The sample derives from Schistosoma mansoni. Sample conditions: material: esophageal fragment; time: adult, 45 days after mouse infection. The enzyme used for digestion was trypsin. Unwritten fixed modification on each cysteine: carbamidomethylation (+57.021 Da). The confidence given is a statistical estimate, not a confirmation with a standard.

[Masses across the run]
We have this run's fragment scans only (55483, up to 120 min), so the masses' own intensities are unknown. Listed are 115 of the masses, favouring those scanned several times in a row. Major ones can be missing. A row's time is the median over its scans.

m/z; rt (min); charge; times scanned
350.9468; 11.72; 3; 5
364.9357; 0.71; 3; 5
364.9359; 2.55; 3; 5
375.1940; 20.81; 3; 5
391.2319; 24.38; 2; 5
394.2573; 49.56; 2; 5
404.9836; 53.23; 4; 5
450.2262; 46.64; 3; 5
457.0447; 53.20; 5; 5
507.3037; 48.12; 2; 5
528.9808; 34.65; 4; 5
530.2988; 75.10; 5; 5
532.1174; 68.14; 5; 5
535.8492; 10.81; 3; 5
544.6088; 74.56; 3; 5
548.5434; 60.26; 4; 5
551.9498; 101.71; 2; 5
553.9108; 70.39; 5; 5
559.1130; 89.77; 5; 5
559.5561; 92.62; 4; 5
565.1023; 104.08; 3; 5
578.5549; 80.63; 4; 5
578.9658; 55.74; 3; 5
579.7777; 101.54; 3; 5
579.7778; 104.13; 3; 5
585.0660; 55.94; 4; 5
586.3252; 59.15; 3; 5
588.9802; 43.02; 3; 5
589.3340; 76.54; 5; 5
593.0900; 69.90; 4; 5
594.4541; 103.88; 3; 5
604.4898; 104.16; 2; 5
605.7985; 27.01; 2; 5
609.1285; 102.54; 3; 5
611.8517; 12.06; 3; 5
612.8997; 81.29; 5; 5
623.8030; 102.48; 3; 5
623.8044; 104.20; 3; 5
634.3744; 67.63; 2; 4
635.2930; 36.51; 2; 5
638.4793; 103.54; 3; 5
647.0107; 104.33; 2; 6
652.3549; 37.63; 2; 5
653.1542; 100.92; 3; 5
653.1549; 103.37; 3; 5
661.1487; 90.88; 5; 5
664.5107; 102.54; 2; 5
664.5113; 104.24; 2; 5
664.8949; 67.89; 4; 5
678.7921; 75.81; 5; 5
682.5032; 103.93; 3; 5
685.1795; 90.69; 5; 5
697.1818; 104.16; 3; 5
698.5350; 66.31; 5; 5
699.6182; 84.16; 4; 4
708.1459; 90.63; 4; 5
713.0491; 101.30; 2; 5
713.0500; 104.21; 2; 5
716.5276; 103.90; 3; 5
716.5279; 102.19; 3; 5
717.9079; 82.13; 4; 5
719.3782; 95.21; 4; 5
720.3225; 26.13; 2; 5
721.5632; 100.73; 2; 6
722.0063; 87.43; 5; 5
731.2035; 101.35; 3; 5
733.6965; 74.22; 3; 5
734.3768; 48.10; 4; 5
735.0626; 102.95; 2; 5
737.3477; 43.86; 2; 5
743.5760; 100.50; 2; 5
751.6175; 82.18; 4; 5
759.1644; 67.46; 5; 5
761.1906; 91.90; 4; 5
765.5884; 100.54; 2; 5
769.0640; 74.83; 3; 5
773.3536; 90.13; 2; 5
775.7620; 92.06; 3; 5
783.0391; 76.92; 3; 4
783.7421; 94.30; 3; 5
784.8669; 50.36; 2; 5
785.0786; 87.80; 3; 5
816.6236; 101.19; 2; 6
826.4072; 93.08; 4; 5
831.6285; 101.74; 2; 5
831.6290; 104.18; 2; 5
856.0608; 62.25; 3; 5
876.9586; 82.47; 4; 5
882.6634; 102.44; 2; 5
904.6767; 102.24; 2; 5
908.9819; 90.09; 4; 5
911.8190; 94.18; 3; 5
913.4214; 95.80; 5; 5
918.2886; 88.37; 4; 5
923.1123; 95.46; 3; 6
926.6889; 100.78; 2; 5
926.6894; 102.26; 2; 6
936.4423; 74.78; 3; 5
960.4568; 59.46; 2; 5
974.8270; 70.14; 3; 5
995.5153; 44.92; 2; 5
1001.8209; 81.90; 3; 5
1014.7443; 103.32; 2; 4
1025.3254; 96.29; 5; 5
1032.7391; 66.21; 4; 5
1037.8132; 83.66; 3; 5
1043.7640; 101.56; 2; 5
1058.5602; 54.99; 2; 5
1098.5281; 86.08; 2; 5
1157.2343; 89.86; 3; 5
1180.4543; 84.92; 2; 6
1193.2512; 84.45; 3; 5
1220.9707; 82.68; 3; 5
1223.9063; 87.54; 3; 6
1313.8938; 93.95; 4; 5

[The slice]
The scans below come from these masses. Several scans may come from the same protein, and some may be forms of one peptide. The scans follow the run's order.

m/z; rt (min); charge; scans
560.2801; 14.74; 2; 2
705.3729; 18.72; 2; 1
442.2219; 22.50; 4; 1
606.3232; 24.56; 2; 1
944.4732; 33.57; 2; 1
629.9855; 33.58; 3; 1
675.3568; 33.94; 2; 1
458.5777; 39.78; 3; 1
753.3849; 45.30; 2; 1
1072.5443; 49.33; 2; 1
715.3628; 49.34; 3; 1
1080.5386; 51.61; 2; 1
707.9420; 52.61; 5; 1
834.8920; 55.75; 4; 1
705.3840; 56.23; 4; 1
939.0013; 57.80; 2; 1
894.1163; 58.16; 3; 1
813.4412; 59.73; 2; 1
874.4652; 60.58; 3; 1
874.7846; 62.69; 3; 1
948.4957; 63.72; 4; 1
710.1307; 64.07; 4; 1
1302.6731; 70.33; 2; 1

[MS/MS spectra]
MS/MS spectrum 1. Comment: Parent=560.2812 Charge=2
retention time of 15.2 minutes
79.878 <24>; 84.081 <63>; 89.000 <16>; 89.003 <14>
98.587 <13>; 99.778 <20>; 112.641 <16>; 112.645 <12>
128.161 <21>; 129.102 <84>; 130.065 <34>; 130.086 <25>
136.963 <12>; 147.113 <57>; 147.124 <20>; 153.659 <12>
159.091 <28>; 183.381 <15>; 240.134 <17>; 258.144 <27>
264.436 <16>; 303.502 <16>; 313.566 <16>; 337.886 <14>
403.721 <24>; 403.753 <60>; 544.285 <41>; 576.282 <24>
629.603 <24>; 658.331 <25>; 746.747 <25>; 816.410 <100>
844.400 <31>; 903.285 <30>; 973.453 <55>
Identified fragments:
84.081 imm(K-NH3)
129.102 y1-H2O
130.086 y1-NH3
147.113 y1
159.091 imm(W)
258.144 y2-H2O
544.285 b5
576.282 y4
658.331 b6
816.410 a7
844.400 b7
973.453 b8
Putative peptide: RKGSDNWEK
Conf.: moderate, 80%
Protein: non-specific serine/threonine protein kinase (A0A5K4ELN3), if the peptide is right

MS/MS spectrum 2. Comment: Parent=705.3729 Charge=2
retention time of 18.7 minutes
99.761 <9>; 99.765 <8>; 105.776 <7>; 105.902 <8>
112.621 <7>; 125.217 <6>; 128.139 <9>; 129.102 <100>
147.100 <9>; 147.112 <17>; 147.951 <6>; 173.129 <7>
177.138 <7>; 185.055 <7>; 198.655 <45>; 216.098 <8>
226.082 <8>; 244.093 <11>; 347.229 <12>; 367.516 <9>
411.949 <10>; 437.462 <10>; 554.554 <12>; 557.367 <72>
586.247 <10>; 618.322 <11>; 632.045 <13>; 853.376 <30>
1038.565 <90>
Identified fragments:
129.102 y1-H2O
147.112 y1
216.098 a2
226.082 b2-H2O
244.093 b2
347.229 y3
557.367 y5
853.376 b8
1038.565 y10
Putative peptide: NEKGEASHPLTVK
Conf.: strong, 90%
Protein: non-specific serine/threonine protein kinase (A0A5K4ELN3)

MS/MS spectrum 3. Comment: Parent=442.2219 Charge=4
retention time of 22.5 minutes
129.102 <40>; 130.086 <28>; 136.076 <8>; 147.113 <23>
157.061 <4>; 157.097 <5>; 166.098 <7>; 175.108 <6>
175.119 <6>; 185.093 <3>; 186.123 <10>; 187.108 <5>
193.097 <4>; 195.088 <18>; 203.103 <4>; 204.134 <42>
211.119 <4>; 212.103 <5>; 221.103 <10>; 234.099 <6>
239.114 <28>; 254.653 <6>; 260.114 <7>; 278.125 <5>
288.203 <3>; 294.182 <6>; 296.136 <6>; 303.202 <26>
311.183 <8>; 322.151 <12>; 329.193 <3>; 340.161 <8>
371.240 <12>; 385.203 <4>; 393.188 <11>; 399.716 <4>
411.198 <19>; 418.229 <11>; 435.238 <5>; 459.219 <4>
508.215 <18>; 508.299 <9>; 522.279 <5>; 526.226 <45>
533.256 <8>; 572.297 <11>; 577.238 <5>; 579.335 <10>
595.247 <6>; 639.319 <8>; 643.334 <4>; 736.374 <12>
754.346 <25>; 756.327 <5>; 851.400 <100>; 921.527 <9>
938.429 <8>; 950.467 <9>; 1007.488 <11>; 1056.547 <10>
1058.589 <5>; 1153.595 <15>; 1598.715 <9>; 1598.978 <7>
Identified fragments:
129.102 y1-H2O
130.086 y1-NH3
147.113 y1
157.097 int(VG)
175.108 int(TT-CO)
185.093 int(SP)
186.123 y2-H2O
187.108 y2-NH3
203.103 int(TT)
204.134 y2
211.119 a2
212.103 int(PN)
221.103 b2-H2O
239.114 b2
303.202 y3
311.183 int(PGR)
322.151 b3-H2O
340.161 b3
385.203 y11 3+
393.188 b4-H2O
411.198 b4
418.229 y4
508.215 b5-H2O
522.279 int(PGRPN)
526.226 b5
533.256 y5
595.247 b6-H2O
1056.547 y10
1153.595 y11
Putative peptide: HTTADSPGRPNVDDVGK
Conf.: strong, 90%
Protein: non-specific serine/threonine protein kinase (A0A5K4ELN3)

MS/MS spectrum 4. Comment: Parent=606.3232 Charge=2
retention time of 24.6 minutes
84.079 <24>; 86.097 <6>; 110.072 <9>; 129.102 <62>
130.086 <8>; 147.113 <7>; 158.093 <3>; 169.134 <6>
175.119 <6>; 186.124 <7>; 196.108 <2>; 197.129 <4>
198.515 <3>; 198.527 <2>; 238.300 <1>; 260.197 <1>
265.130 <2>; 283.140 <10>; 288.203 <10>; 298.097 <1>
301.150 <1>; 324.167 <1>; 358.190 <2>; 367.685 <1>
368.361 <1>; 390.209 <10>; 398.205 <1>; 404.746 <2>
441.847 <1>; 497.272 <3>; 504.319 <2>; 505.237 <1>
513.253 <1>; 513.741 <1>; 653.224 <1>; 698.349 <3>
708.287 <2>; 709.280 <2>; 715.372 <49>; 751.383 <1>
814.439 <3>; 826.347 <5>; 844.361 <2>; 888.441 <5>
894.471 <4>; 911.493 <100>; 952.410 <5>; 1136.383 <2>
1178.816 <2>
Identified fragments:
84.079 imm(K-NH3)
86.097 imm(L/I)
158.093 y1-NH3
169.134 int(PV-CO)
175.119 y1
186.124 int(GK)
197.129 int(PV)
283.140 b3-H2O
301.150 b3
358.190 y6 2+
390.209 y3
398.205 b4
497.272 b5
505.237 y4
698.349 y6-NH3
715.372 y6
814.439 y7
894.471 y8-NH3
911.493 y8
Putative peptide: DGKPVPLDTNR
Conf.: very strong, 99%
Protein: non-specific serine/threonine protein kinase (A0A5K4ELN3)
Probable co-eluting peptide: VSHHCSPFLK, charge 2, m/z 606.31; its peaks: y1 147.113, y2 260.197, b3 324.167, y4 504.319, b6 708.287, y6 751.383, y7 888.441, b8 952.410

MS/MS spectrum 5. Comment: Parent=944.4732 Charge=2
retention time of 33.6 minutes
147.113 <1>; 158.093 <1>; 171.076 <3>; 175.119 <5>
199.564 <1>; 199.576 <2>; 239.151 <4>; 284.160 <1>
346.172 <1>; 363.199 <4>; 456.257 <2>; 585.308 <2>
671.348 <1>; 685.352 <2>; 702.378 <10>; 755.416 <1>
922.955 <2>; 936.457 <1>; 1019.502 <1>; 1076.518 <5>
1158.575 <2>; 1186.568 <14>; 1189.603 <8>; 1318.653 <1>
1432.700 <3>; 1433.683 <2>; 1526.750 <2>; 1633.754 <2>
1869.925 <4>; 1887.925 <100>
Identified fragments:
158.093 y1-NH3
175.119 y1
239.151 b2-NH3
346.172 y3-NH3
363.199 y3
456.257 b4
685.352 y6-NH3
702.378 y6
1019.502 y9
1076.518 y10
1158.575 a11
1186.568 b11
1189.603 y11
1318.653 y12
1432.700 y13
Putative peptide: VRAENELGTSEPLETSR
Conf.: very strong, 99%
Protein: non-specific serine/threonine protein kinase (A0A5K4ELN3)

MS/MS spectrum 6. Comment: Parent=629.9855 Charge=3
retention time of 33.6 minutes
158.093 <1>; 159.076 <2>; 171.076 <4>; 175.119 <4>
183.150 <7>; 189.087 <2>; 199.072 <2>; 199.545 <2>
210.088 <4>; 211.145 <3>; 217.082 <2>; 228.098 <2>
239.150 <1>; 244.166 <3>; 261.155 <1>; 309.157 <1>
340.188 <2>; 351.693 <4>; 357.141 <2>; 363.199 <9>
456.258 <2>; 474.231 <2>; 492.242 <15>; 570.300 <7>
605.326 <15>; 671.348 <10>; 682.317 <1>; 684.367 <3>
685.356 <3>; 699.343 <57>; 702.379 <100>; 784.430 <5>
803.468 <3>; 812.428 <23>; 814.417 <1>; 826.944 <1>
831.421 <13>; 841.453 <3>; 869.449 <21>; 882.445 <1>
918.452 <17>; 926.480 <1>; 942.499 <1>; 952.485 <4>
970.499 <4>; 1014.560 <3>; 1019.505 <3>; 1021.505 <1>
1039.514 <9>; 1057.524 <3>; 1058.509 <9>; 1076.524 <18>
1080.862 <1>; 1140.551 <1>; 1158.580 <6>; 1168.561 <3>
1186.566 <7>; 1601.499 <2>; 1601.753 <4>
Same neutral mass as scan 5, in a different charge state and at about the same time. The peaks in common include that scan's b4, b11, y1, y3, y6, y9 and y10.
Identified fragments:
158.093 y1-NH3
159.076 int(GT)
171.076 int(TS-H2O)
175.119 y1
183.150 int(PL-CO)
189.087 int(TS)
199.072 int(SE-H2O)
211.145 int(PL)
217.082 int(SE)
239.150 b2-NH3
340.188 int(EPL)
351.693 y6 2+
363.199 y3
456.258 b4
474.231 y4-H2O
492.242 y4
570.300 b5
605.326 y5
671.348 a6
682.317 b6-NH3
684.367 y6-H2O
685.356 y6-NH3
699.343 b6
702.379 y6
784.430 a7
812.428 b7
831.421 y7
841.453 a8
869.449 b8
918.452 y8
942.499 a9
952.485 b9-H2O
970.499 b9
1019.505 y9
1039.514 b10-H2O
1057.524 b10
1058.509 y10-H2O
1076.524 y10
1158.580 a11
1168.561 b11-H2O
1186.566 b11
Putative peptide: VRAENELGTSEPLETSR
Conf.: very strong, 99%
Protein: non-specific serine/threonine protein kinase (A0A5K4ELN3)

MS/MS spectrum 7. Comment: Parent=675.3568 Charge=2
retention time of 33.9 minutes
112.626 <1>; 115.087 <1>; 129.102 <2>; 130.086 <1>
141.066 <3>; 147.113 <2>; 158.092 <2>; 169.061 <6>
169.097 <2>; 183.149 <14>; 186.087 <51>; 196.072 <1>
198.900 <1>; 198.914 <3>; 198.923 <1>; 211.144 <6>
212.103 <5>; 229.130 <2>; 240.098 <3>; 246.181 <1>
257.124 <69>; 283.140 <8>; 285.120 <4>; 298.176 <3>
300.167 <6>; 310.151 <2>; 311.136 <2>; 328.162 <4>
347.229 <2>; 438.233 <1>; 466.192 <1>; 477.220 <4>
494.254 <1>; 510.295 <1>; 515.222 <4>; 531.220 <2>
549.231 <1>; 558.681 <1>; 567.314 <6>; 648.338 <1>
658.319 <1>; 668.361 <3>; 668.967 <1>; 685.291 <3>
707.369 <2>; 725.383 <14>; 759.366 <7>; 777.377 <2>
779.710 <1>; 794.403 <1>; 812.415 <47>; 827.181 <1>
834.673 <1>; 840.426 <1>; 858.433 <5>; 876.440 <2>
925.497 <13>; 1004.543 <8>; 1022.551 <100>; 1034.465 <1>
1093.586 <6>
Identified fragments:
129.102 y1-H2O
130.086 y1-NH3
147.113 y1
158.092 a2
169.061 b2-NH3
169.097 int(AP)
183.149 int(PI-CO)
186.087 b2
211.144 int(PI)
229.130 a3
240.098 b3-NH3
246.181 y2
257.124 b3
298.176 int(PIS)
300.167 a4
310.151 b4-H2O
311.136 b4-NH3
328.162 b4
347.229 y3
510.295 y4
567.314 y5
668.361 y6
707.369 y7-H2O
725.383 y7
794.403 y8-H2O
812.415 y8
840.426 b10
925.497 y9
1004.543 y10-H2O
1022.551 y10
1093.586 y11
Putative peptide: ANAAPISGTGYTVK
Conf.: very strong, 99%
Protein: non-specific serine/threonine protein kinase (A0A5K4ELN3)

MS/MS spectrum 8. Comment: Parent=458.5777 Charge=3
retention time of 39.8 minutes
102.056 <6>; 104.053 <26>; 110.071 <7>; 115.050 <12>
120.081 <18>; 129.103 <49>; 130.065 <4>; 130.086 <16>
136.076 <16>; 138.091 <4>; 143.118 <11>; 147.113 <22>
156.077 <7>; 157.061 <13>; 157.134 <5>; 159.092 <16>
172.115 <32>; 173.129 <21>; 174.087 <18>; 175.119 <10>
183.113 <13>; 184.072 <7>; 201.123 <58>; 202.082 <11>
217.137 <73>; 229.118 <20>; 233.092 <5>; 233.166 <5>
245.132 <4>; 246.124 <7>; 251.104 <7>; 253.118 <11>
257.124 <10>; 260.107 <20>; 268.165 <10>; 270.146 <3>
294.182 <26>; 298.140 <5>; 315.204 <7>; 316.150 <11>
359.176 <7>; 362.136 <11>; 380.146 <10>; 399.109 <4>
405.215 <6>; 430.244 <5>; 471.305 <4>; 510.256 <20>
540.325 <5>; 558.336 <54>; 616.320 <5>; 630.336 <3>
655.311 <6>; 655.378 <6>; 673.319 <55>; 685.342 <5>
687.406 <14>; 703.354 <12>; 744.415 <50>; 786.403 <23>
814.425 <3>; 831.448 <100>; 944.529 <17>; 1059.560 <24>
Identified fragments:
129.103 y1-H2O
130.086 y1-NH3
147.113 y1
159.092 imm(W)
174.087 a2
184.072 b2-H2O
201.123 y2-NH3
202.082 b2
298.140 b3-NH3
315.204 y3
316.150 int(SID)
471.305 y4
540.325 y5-H2O
558.336 y5
630.336 y11 2+
744.415 y6
814.425 y7-NH3
831.448 y7
944.529 y8
1059.560 y9
Putative peptide: NSIDLSWSRPAK
Conf.: very strong, 99%
Protein: non-specific serine/threonine protein kinase (A0A5K4ELN3)

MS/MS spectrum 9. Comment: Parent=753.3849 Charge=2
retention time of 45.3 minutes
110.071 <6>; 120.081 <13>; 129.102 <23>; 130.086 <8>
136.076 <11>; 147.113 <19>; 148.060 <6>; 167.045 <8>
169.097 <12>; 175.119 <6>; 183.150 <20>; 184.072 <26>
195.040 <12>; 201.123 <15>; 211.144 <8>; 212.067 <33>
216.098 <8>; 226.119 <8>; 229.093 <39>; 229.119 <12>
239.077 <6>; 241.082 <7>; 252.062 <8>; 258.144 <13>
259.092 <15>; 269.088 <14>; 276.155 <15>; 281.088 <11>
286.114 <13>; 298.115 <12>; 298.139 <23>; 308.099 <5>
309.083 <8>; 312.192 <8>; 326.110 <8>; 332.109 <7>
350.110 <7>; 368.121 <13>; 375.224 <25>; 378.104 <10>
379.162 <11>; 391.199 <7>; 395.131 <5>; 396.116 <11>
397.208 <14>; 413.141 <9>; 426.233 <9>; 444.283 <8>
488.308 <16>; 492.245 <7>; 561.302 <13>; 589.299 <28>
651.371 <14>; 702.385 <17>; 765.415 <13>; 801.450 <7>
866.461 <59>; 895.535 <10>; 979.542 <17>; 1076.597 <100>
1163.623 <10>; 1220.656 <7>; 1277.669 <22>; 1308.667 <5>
Identified fragments:
129.102 y1-H2O
130.086 y1-NH3
136.076 imm(Y)
147.113 y1
183.150 int(PI-CO)
201.123 int(VE-CO)
211.144 int(PI)
212.067 b2-NH3
216.098 int(TN)
229.093 b2
229.119 int(VE)
258.144 y2-H2O
269.088 b3-NH3
276.155 y2
286.114 b3
312.192 int(PIT)
326.110 b4-NH3
375.224 y3
379.162 int(TNY)
391.199 int(NYI)
413.141 b5-NH3
426.233 int(PITN)
488.308 y4
492.245 int(ITNY)
589.299 int(PITNY)
651.371 y5
702.385 int(PITNYI)
765.415 y6
866.461 y7
979.542 y8
1076.597 y9
1163.623 y10
1220.656 y11
1277.669 y12
Putative peptide: NNGGSPITNYIVEK
Conf.: very strong, 99%
Protein: non-specific serine/threonine protein kinase (A0A5K4ELN3)

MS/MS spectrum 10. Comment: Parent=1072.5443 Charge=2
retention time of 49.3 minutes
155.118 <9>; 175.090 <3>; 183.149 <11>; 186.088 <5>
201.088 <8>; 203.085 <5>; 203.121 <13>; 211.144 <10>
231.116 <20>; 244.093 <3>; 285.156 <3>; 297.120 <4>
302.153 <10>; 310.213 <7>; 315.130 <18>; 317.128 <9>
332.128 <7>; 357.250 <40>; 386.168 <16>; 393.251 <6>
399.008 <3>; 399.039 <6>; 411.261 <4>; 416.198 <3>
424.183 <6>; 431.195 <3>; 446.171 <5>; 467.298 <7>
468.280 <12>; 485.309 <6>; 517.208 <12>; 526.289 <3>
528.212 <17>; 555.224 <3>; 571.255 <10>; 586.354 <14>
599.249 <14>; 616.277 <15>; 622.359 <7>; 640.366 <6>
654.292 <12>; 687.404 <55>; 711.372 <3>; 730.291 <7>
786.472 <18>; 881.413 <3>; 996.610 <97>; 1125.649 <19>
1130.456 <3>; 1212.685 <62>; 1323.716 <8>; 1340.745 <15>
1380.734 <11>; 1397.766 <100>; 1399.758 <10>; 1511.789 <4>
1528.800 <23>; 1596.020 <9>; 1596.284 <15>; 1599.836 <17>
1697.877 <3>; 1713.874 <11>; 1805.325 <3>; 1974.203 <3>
Identified fragments:
175.090 int(MA-CO)
183.149 int(PL-CO)
186.088 int(NA)
201.088 int(AE)
203.085 int(MA)
203.121 a2
211.144 int(PL)
231.116 b2
244.093 int(EN)
297.120 int(AEN-H2O)
302.153 b3
310.213 int(PLV)
315.130 int(AEN)
317.128 int(NAM)
332.128 int(MAE)
357.250 y3
386.168 int(AENA)
411.261 int(PLVT)
431.195 b4
446.171 int(MAEN)
467.298 y4-H2O
468.280 y4-NH3
485.309 y4
528.212 b5-NH3
586.354 y5
599.249 b6-NH3
616.277 b6
640.366 int(PLVTTQ)
687.404 y6
730.291 b7-NH3
786.472 y7
996.610 y9
1125.649 y10
1130.456 b11-H2O
1212.685 y11
1323.716 y12-NH3
1340.745 y12
1380.734 y13-NH3
1397.766 y13
1511.789 y14-NH3
1528.800 y14
1599.836 y15
1713.874 y16
Putative peptide: VMAENAMGQSEPLVTTQPIK
Conf.: very strong, 99%
Protein: non-specific serine/threonine protein kinase (A0A5K4ELN3)

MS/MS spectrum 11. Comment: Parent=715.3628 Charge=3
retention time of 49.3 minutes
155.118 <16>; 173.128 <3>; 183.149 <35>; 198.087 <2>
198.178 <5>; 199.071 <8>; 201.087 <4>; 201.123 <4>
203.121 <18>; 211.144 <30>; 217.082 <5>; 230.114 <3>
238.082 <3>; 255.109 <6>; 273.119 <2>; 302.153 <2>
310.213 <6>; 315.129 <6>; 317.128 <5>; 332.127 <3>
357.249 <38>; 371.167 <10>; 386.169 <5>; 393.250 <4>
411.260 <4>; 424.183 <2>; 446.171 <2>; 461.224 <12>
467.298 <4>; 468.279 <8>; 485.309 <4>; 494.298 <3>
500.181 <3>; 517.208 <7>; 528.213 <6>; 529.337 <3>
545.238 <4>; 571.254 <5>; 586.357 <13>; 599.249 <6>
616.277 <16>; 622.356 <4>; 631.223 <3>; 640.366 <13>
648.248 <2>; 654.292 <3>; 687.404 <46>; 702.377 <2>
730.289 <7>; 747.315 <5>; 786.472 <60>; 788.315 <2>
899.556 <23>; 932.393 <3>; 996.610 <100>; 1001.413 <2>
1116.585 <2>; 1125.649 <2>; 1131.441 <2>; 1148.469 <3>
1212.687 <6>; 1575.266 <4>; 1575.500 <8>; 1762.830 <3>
Same neutral mass as scan 10, in a different charge state and at about the same time. Shared peaks include that scan's y3, y4, y5, y6, y7, y9, y10 and y11.
Identified fragments:
173.128 int(VT-CO)
183.149 int(PL-CO)
199.071 int(SE-H2O)
201.087 int(AE)
201.123 int(VT)
203.121 a2
211.144 int(PL)
217.082 int(SE)
230.114 int(TQ)
255.109 int(GQS-H2O)
273.119 int(GQS)
302.153 b3
310.213 int(PLV)
315.129 int(AEN)
317.128 int(NAM)
332.127 int(MAE)
357.249 y3
386.169 int(AENA)
411.260 int(PLVT)
446.171 int(MAEN)
467.298 y4-H2O
468.279 y4-NH3
485.309 y4
528.213 b5-NH3
545.238 b5
586.357 y5
599.249 b6-NH3
616.277 b6
640.366 int(PLVTTQ)
687.404 y6
730.289 b7-NH3
747.315 b7
786.472 y7
899.556 y8
932.393 b9
996.610 y9
1001.413 b10-H2O
1125.649 y10
1131.441 b11-NH3
1148.469 b11
1212.687 y11
Putative peptide: VMAENAMGQSEPLVTTQPIK
Conf.: very strong, 99%
Protein: non-specific serine/threonine protein kinase (A0A5K4ELN3)

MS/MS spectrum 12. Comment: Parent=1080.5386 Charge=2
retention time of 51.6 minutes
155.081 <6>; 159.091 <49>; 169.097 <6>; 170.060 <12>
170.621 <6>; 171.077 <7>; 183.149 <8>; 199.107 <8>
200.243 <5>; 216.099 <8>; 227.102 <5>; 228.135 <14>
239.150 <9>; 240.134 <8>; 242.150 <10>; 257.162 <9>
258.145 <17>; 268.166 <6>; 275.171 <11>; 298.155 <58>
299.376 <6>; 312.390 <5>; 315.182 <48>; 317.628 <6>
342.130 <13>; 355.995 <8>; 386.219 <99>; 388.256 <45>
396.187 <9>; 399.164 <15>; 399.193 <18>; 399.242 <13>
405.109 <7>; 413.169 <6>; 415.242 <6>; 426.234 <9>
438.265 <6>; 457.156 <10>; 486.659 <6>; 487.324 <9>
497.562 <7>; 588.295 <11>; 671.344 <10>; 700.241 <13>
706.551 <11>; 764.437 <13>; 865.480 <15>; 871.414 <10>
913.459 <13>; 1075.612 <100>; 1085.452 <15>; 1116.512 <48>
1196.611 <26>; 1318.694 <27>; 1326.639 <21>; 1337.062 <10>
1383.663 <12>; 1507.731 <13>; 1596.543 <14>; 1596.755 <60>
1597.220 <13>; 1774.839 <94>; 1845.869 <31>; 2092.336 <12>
Identified fragments:
159.091 imm(W)
169.097 int(AP)
199.107 int(PE-CO)
216.099 int(TN)
227.102 int(PE)
242.150 int(LQ)
257.162 y2-H2O
258.145 y2-NH3
275.171 y2
298.155 b2-NH3
315.182 b2
342.130 int(PED)
386.219 b3
388.256 y3
413.169 int(APED)
426.234 int(KAPE)
457.156 int(PEDD)
487.324 y4
764.437 y6
865.480 y7
1075.612 y9
1085.452 b10
1318.694 y12
1774.839 y16
1845.869 y17
Putative peptide: WKAPEDDGGEPITNYVLQK
Conf.: very strong, 99%
Protein: non-specific serine/threonine protein kinase (A0A5K4ELN3)

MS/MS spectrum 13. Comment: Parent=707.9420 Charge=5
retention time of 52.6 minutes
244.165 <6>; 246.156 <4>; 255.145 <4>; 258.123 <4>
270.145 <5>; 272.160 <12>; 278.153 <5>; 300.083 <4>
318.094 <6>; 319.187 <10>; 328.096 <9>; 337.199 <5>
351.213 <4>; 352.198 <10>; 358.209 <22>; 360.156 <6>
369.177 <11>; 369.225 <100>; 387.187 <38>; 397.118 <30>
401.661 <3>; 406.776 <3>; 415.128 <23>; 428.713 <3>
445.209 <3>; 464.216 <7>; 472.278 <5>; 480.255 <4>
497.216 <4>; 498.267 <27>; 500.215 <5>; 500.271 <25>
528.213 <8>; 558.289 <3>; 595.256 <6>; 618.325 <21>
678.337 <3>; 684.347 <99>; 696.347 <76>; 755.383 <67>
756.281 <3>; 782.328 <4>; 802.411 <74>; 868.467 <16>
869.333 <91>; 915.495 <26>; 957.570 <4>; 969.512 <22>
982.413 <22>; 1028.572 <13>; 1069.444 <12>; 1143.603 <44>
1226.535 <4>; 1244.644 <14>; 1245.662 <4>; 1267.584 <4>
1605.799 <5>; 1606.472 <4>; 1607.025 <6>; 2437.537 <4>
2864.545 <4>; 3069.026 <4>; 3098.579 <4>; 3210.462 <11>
Identified fragments:
255.145 y2-NH3
258.123 int(AW)
300.083 int(SDD-H2O)
318.094 int(SDD)
319.187 b3-H2O
337.199 b3
351.213 y3-H2O
352.198 y3-NH3
360.156 int(PFD)
369.225 y3
480.255 y4-H2O
497.216 int(HPFD)
498.267 y4
678.337 b6-H2O
684.347 y5
696.347 b6
755.383 y6
868.467 y7
969.512 y8
Putative peptide: AKHPFDPPSGMQKPTVEDTSDDSVTLAWEPPR
Conf.: strong, 90%
Protein: non-specific serine/threonine protein kinase (A0A5K4ELN3)

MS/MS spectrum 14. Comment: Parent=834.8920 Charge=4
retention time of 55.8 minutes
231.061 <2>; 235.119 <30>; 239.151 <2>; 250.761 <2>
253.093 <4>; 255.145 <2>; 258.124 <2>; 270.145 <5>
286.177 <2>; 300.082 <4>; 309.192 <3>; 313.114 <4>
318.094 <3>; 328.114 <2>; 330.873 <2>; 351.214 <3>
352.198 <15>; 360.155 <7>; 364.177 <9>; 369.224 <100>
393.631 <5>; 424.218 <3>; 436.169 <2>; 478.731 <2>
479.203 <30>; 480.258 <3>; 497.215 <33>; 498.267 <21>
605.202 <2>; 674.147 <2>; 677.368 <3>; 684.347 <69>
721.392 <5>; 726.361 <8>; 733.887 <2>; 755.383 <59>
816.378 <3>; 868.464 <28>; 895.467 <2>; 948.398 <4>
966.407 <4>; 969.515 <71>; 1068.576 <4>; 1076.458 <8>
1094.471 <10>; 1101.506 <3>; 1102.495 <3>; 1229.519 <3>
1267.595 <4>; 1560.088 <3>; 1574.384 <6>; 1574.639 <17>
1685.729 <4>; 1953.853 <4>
Against scan 13, the neutral mass is about 199.13 Da lighter. Shared peaks include that scan's y3, y4, y5, y6, y7 and y8. Moved by the same mass: scan 13's b6 to 497.215 (b4 here).
Identified fragments:
231.061 int(DD)
235.119 b2
255.145 y2-NH3
258.124 int(AW)
286.177 int(TLA)
300.082 int(SDD-H2O)
318.094 int(SDD)
351.214 y3-H2O
352.198 y3-NH3
360.155 int(PFD)
364.177 b3-H2O
369.224 y3
479.203 b4-H2O
480.258 y4-H2O
497.215 b4
498.267 y4
684.347 y5
755.383 y6
816.378 b15-NH3 2+
868.464 y7
948.398 b9-H2O
966.407 b9
969.515 y8
1068.576 y9
1076.458 b10-H2O
1094.471 b10
Putative peptide: HPFDPPSGMQKPTVEDTSDDSVTLAWEPPR
Conf.: strong, 90%
Protein: non-specific serine/threonine protein kinase (A0A5K4ELN3)

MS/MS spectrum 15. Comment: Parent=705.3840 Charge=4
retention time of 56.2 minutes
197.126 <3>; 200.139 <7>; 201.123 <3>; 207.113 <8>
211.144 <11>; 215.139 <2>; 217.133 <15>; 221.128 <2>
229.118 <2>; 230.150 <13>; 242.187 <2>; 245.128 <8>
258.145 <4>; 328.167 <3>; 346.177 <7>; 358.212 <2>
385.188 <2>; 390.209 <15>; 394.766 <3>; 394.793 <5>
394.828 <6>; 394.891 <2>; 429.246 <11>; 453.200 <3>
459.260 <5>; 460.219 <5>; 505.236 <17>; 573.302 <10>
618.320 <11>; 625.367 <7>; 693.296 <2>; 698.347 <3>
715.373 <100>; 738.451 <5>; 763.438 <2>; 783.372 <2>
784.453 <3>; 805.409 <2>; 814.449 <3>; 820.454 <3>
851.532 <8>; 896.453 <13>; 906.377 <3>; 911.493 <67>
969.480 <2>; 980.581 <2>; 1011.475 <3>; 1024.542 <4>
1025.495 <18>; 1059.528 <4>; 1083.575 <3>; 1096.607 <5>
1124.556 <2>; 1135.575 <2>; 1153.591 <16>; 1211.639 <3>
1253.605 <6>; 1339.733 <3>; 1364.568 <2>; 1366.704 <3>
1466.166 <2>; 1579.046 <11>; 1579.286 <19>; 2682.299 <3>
Compared with scan 4, the neutral mass is about 1606.88 Da heavier. The peaks in common include that scan's y3, y4, y6, y7 and y8.
Identified fragments:
201.123 int(EV-CO)
211.144 b2
217.133 int(PF-CO)
229.118 int(EV)
242.187 int(IK)
245.128 int(PF)
328.167 int(PFT-H2O)
346.177 int(PFT)
358.212 b3
390.209 y3
429.246 int(KDGK)
453.200 int(PPEE)
459.260 b4
460.219 int(PFTGG)
505.236 y4
573.302 b6
618.320 y5
698.347 y6-NH3
715.373 y6
814.449 y7
896.453 b9
911.493 y8
1025.495 b10
1096.607 y10
1124.556 b11
1211.639 y11
1253.605 b12
1339.733 y12
Putative peptide: IPFTGGPPEEVELIKDGKPVPLDTNR
Conf.: strong, 90%
Protein: non-specific serine/threonine protein kinase (A0A5K4ELN3)

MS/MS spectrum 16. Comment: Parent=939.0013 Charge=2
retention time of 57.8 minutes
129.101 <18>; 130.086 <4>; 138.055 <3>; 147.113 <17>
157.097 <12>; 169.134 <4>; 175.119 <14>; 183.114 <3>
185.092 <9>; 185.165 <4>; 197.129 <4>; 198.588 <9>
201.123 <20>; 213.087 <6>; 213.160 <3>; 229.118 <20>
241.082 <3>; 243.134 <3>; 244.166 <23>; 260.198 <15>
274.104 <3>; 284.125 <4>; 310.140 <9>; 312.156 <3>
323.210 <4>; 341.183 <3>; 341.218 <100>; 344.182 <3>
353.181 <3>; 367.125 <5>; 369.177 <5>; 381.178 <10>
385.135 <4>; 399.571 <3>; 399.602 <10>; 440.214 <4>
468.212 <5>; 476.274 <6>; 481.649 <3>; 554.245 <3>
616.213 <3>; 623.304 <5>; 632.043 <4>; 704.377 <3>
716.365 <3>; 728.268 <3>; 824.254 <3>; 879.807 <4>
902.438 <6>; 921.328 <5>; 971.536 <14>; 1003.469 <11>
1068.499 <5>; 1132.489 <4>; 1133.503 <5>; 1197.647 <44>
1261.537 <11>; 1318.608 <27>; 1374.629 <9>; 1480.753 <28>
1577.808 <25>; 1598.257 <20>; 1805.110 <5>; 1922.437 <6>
Identified fragments:
129.101 y1-H2O
130.086 y1-NH3
147.113 y1
185.165 a2
213.160 b2
260.198 y2
284.125 int(PDA)
310.140 int(PPD)
381.178 int(PPDA)
476.274 y4
623.304 int(PEGPLE)
704.377 y6
971.536 y9
1197.647 y11
1480.753 y14
1577.808 y15
Putative peptide: VLSPPDAPEGPLEVTDIK
Conf.: very strong, 99%
Protein: non-specific serine/threonine protein kinase (A0A5K4ELN3)

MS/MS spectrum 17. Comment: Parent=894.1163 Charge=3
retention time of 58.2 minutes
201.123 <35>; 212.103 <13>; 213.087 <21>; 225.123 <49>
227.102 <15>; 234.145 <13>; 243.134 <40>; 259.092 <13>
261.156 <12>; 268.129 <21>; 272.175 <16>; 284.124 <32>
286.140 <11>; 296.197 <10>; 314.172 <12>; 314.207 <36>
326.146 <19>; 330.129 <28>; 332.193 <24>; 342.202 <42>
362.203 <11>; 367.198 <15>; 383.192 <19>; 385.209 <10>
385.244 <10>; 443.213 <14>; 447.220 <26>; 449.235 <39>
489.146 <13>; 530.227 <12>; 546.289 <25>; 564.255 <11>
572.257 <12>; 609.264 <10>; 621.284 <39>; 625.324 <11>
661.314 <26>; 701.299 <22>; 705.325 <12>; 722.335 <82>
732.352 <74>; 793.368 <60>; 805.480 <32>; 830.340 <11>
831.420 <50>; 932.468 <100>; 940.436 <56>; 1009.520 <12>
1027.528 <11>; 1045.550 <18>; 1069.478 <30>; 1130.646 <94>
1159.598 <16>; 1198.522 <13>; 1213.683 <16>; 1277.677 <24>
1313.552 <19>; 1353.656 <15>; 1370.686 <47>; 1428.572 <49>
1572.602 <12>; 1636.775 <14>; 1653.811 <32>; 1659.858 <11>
Identified fragments:
201.123 b2
261.156 y2
268.129 int(PST-H2O)
284.124 int(PDA)
286.140 int(PST)
296.197 b3-H2O
314.172 int(LAE)
314.207 b3
326.146 int(PNN)
330.129 int(AEE)
332.193 y3
383.192 int(VPDA)
385.209 int(PSTV)
385.244 b4
443.213 int(LAEE)
447.220 y4
546.289 y5
609.264 int(PDAPNN)
625.324 b6-H2O
661.314 y6
732.352 y7
831.420 y8
932.468 y9
1009.520 b10-H2O
1027.528 b10
1045.550 y10
1159.598 y11
1353.656 y13-NH3
1370.686 y13
1636.775 y16-NH3
1653.811 y16
Putative peptide: SILAEEPSTVPDAPNNLTVADVDANK
Conf.: very strong, 99%
Protein: non-specific serine/threonine protein kinase (A0A5K4ELN3)

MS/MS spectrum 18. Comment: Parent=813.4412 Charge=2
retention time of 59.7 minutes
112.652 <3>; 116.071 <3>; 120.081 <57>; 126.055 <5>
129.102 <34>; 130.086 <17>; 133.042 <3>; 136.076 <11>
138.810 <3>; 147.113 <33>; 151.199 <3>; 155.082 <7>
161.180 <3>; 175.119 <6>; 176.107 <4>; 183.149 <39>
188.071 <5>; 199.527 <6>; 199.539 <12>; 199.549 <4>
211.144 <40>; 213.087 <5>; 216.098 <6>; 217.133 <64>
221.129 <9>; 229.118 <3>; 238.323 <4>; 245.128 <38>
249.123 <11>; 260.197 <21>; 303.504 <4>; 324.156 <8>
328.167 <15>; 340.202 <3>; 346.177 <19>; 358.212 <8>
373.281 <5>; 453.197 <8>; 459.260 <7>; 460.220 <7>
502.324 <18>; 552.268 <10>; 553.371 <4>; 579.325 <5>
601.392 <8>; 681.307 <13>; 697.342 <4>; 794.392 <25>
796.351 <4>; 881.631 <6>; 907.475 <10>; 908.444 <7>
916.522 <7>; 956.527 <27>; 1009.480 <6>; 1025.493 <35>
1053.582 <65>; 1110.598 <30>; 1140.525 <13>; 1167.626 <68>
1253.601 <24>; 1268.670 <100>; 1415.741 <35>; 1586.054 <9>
Against scan 15, the neutral mass is about 1192.64 Da lighter. Recurring here: scan 15's b2, b3, b4, b10 and b12.
Identified fragments:
120.081 imm(F)
129.102 y1-H2O
130.086 y1-NH3
147.113 y1
155.082 int(GP)
183.149 a2
211.144 b2
216.098 int(TGG)
217.133 int(PF-CO)
221.129 int(FT-CO)
229.118 int(EV)
245.128 int(PF)
249.123 int(FT)
260.197 y2
324.156 int(PPE)
328.167 int(PFT-H2O)
340.202 b3-H2O
346.177 int(PFT)
358.212 b3
373.281 y3
453.197 int(PPEE)
459.260 b4
460.220 int(PFTGG)
502.324 y4
552.268 int(PPEEV)
601.392 y5
681.307 int(PPEEVE)
697.342 int(PEEVEL)
956.527 y8
1025.493 b10
1053.582 y9
1110.598 y10
1167.626 y11
1253.601 b12
1268.670 y12
1415.741 y13
Putative peptide: IPFTGGPPEEVELIK
Conf.: very strong, 99%
Protein: non-specific serine/threonine protein kinase (A0A5K4ELN3)

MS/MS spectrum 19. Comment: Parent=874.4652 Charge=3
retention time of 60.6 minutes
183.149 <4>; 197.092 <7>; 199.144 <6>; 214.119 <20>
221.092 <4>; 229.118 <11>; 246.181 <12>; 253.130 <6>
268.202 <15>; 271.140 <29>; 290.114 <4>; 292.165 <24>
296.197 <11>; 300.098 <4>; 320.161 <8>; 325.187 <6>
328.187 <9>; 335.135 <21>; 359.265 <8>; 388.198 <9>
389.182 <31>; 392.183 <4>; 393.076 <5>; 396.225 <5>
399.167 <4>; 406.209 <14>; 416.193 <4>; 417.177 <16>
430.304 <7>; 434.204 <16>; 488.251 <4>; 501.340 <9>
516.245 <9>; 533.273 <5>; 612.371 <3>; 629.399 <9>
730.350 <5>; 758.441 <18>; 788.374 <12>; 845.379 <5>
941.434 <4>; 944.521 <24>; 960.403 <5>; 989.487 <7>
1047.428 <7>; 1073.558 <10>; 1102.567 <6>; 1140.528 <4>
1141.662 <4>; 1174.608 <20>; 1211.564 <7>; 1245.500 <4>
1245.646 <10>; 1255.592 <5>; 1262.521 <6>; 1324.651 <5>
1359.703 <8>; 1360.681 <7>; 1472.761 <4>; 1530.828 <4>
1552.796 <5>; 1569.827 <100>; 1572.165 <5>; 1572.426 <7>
Identified fragments:
197.092 b2-NH3
199.144 int(VV)
214.119 b2
221.092 int(GY)
229.118 int(VE)
246.181 y2
253.130 b3-H2O
271.140 b3
292.165 int(YK)
320.161 int(GYV)
325.187 int(PLN)
328.187 int(VVE)
335.135 int(NGY)
359.265 y3
392.183 int(VEY)
396.225 int(PLNA)
406.209 a4
416.193 b4-H2O
417.177 b4-NH3
430.304 y4
434.204 b4
501.340 y5
516.245 b5-NH3
533.273 b5
612.371 y6-NH3
629.399 y6
758.441 y7
944.521 y8
1073.558 y9
1174.608 y10
1245.646 y11
1359.703 y12
1552.796 y14-NH3
1569.827 y14
Putative peptide: VNGYVVEYKPLNATEWEQAAIVK
Conf.: strong, 90%
Protein: non-specific serine/threonine protein kinase (A0A5K4ELN3)

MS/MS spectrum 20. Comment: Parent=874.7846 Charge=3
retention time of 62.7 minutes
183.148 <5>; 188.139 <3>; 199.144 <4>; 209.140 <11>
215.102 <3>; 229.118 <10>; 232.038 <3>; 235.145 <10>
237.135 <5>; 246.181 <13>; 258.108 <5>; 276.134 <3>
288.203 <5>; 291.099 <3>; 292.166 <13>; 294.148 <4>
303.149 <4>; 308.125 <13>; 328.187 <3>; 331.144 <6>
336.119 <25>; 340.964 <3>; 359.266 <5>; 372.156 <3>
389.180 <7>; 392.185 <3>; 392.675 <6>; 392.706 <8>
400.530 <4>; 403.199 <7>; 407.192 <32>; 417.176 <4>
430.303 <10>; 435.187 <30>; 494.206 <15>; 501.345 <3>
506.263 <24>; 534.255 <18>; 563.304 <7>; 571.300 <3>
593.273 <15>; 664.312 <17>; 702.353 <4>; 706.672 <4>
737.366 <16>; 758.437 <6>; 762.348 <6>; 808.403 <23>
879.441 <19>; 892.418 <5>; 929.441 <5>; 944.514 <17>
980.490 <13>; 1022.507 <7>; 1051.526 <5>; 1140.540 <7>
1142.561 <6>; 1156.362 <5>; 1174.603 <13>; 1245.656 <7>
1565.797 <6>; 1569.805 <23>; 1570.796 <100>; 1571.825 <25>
Compared with scan 19, the neutral mass is about 0.96 Da heavier. Recurring here: scan 19's y3, y4, y5, y7, y8, y10, y11 and y14.
Identified fragments:
215.102 b2
246.181 y2
328.187 int(VVE)
336.119 int(N[Deamidated]GY)
359.266 y3
407.192 a4
417.176 b4-H2O
430.303 y4
435.187 b4
501.345 y5
506.263 a5
534.255 b5
758.437 y7
944.514 y8
1174.603 y10
1245.656 y11
1569.805 y14
Putative peptide: VN[Deamidated]GYVVEYKPLNATEWEQAAIVK
Conf.: very strong, 98%
Protein: non-specific serine/threonine protein kinase (A0A5K4ELN3)

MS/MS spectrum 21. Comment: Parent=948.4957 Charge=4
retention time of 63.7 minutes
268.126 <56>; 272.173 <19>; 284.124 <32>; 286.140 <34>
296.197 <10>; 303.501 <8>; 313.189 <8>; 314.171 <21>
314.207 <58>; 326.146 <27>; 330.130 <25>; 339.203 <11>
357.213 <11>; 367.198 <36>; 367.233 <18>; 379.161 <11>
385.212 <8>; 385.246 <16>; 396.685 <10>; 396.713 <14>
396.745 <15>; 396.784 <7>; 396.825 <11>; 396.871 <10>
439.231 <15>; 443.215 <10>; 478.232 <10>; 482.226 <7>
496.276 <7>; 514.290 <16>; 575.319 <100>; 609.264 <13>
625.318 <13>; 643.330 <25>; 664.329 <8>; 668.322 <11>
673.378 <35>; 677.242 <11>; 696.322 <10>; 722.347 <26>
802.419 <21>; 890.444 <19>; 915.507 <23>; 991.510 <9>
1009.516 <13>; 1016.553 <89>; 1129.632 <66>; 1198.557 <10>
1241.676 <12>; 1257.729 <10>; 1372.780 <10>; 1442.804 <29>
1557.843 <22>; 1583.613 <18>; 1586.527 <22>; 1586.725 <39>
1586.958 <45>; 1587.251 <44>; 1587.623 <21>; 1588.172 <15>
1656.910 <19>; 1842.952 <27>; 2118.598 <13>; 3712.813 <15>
Against scan 17, the neutral mass is about 1110.63 Da heavier. Recurring here: scan 17's b3 and b4. Moved by the same mass: that scan's y3 to 1442.804 (y12 here), y4 to 1557.843 (y13 here), y5 to 1656.910 (y14 here), y7 to 1842.952 (y16 here).
Identified fragments:
272.173 y2
284.124 int(PDA)
286.140 int(PST)
296.197 b3-H2O
313.189 int(SKP)
314.171 int(LAE)
314.207 b3
326.146 int(PNN)
330.130 int(AEE)
367.233 b4-H2O
385.246 b4
439.231 int(PNNL)
443.215 int(LAEE)
496.276 b5-H2O
514.290 b5
609.264 int(PDAPNN)
625.318 b6-H2O
643.330 b6
673.378 y5
802.419 y6
915.507 y7
1009.516 b10-H2O
1016.553 y8
1129.632 y9
1257.729 y10
1442.804 y12
1557.843 y13
1656.910 y14
1842.952 y16
Putative peptide: SILAEEPSTVPDAPNNLTVADVDANKITLEWSKPR
Conf.: strong, 90%
Protein: non-specific serine/threonine protein kinase (A0A5K4ELN3)

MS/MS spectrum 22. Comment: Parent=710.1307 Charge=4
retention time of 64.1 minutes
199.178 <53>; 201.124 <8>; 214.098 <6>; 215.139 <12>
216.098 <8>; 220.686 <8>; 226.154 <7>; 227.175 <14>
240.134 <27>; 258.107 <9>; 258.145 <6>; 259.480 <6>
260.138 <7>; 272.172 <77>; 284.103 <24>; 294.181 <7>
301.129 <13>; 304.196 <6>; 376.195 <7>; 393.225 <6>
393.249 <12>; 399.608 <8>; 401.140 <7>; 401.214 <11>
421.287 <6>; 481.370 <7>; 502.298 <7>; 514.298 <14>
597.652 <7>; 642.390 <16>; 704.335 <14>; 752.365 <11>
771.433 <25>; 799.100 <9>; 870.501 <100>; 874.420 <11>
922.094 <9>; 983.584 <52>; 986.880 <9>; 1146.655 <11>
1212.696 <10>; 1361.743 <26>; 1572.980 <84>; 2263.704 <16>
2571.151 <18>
Identified fragments:
215.139 b2
216.098 int(TN)
226.154 int(PK)
240.134 int(EK-H2O)
258.145 int(EK)
272.172 y2
301.129 int(WN)
401.214 b3
514.298 y4
642.390 y5
771.433 y6
870.501 y7
983.584 y8
1146.655 y9
1361.743 y11
Putative peptide: LTWNPPKNNGGSPITNYIVEKLEPR
Conf.: strong, 90%
Protein: non-specific serine/threonine protein kinase (A0A5K4ELN3)

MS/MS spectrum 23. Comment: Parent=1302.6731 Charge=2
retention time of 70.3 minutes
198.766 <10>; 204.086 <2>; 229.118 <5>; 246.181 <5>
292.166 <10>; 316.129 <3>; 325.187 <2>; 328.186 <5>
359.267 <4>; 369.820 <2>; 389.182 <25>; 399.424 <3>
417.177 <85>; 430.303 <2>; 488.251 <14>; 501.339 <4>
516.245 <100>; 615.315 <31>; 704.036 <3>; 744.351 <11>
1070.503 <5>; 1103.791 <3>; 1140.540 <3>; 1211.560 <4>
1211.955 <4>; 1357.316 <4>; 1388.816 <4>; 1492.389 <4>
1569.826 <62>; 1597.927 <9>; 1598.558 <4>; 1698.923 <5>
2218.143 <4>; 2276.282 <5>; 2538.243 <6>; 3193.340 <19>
Identified fragments:
229.118 int(VE)
246.181 y2
292.166 int(YK)
316.129 int(EW)
325.187 int(PLN)
328.186 int(VVE)
359.267 y3
389.182 a4
417.177 b4
430.303 y4
488.251 a5
501.339 y5
516.245 b5
615.315 b6
744.351 b7
1569.826 y14
Putative peptide: VN[Ammonia-loss]GYVVEYKPLNATEWEQAAIVK
Conf.: very weak, 35%
Protein: non-specific serine/threonine protein kinase (A0A5K4ELN3), if the peptide is right

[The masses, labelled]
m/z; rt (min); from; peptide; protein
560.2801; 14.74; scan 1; RKGSDNWEK (uncertain); non-specific serine/threonine protein kinase (A0A5K4ELN3), if the peptide is right
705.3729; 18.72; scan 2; NEKGEASHPLTVK; non-specific serine/threonine protein kinase (A0A5K4ELN3)
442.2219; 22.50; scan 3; HTTADSPGRPNVDDVGK; non-specific serine/threonine protein kinase (A0A5K4ELN3)
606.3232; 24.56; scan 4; DGKPVPLDTNR; non-specific serine/threonine protein kinase (A0A5K4ELN3)
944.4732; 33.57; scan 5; VRAENELGTSEPLETSR; non-specific serine/threonine protein kinase (A0A5K4ELN3)
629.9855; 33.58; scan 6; VRAENELGTSEPLETSR; non-specific serine/threonine protein kinase (A0A5K4ELN3)
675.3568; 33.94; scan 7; ANAAPISGTGYTVK; non-specific serine/threonine protein kinase (A0A5K4ELN3)
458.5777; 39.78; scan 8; NSIDLSWSRPAK; non-specific serine/threonine protein kinase (A0A5K4ELN3)
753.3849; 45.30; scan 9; NNGGSPITNYIVEK; non-specific serine/threonine protein kinase (A0A5K4ELN3)
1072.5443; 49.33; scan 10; VMAENAMGQSEPLVTTQPIK; non-specific serine/threonine protein kinase (A0A5K4ELN3)
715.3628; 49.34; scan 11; VMAENAMGQSEPLVTTQPIK; non-specific serine/threonine protein kinase (A0A5K4ELN3)
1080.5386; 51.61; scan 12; WKAPEDDGGEPITNYVLQK; non-specific serine/threonine protein kinase (A0A5K4ELN3)
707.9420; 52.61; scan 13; AKHPFDPPSGMQKPTVEDTSDDSVTLAWEPPR; non-specific serine/threonine protein kinase (A0A5K4ELN3)
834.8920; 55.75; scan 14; HPFDPPSGMQKPTVEDTSDDSVTLAWEPPR; non-specific serine/threonine protein kinase (A0A5K4ELN3)
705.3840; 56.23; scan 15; IPFTGGPPEEVELIKDGKPVPLDTNR; non-specific serine/threonine protein kinase (A0A5K4ELN3)
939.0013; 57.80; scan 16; VLSPPDAPEGPLEVTDIK; non-specific serine/threonine protein kinase (A0A5K4ELN3)
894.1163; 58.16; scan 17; SILAEEPSTVPDAPNNLTVADVDANK; non-specific serine/threonine protein kinase (A0A5K4ELN3)
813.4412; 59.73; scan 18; IPFTGGPPEEVELIK; non-specific serine/threonine protein kinase (A0A5K4ELN3)
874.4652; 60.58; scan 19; VNGYVVEYKPLNATEWEQAAIVK; non-specific serine/threonine protein kinase (A0A5K4ELN3)
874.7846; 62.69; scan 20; VN[Deamidated]GYVVEYKPLNATEWEQAAIVK; non-specific serine/threonine protein kinase (A0A5K4ELN3)
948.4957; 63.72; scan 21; SILAEEPSTVPDAPNNLTVADVDANKITLEWSKPR; non-specific serine/threonine protein kinase (A0A5K4ELN3)
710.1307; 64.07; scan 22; LTWNPPKNNGGSPITNYIVEKLEPR; non-specific serine/threonine protein kinase (A0A5K4ELN3)
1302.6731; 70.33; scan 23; VN[Ammonia-loss]GYVVEYKPLNATEWEQAAIVK (only a guess); non-specific serine/threonine protein kinase (A0A5K4ELN3), if the peptide is right

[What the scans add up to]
- Scans 2, 3, 4, 5, 6, 7, 8, 9, 10, 11, 12, 13, 14, 15, 16, 17, 18, 19, 20, 21 and 22: 18 peptides of non-specific serine/threonine protein kinase (A0A5K4ELN3). These scans cover residues 3112-3130, 3165-3216, 3238-3251, 3312-3337, 3368-3398, 3404-3428, 3459-3510, 3517-3539 and 3582-3610 of its 6393 residues. Scans 1 and 23 may belong here too.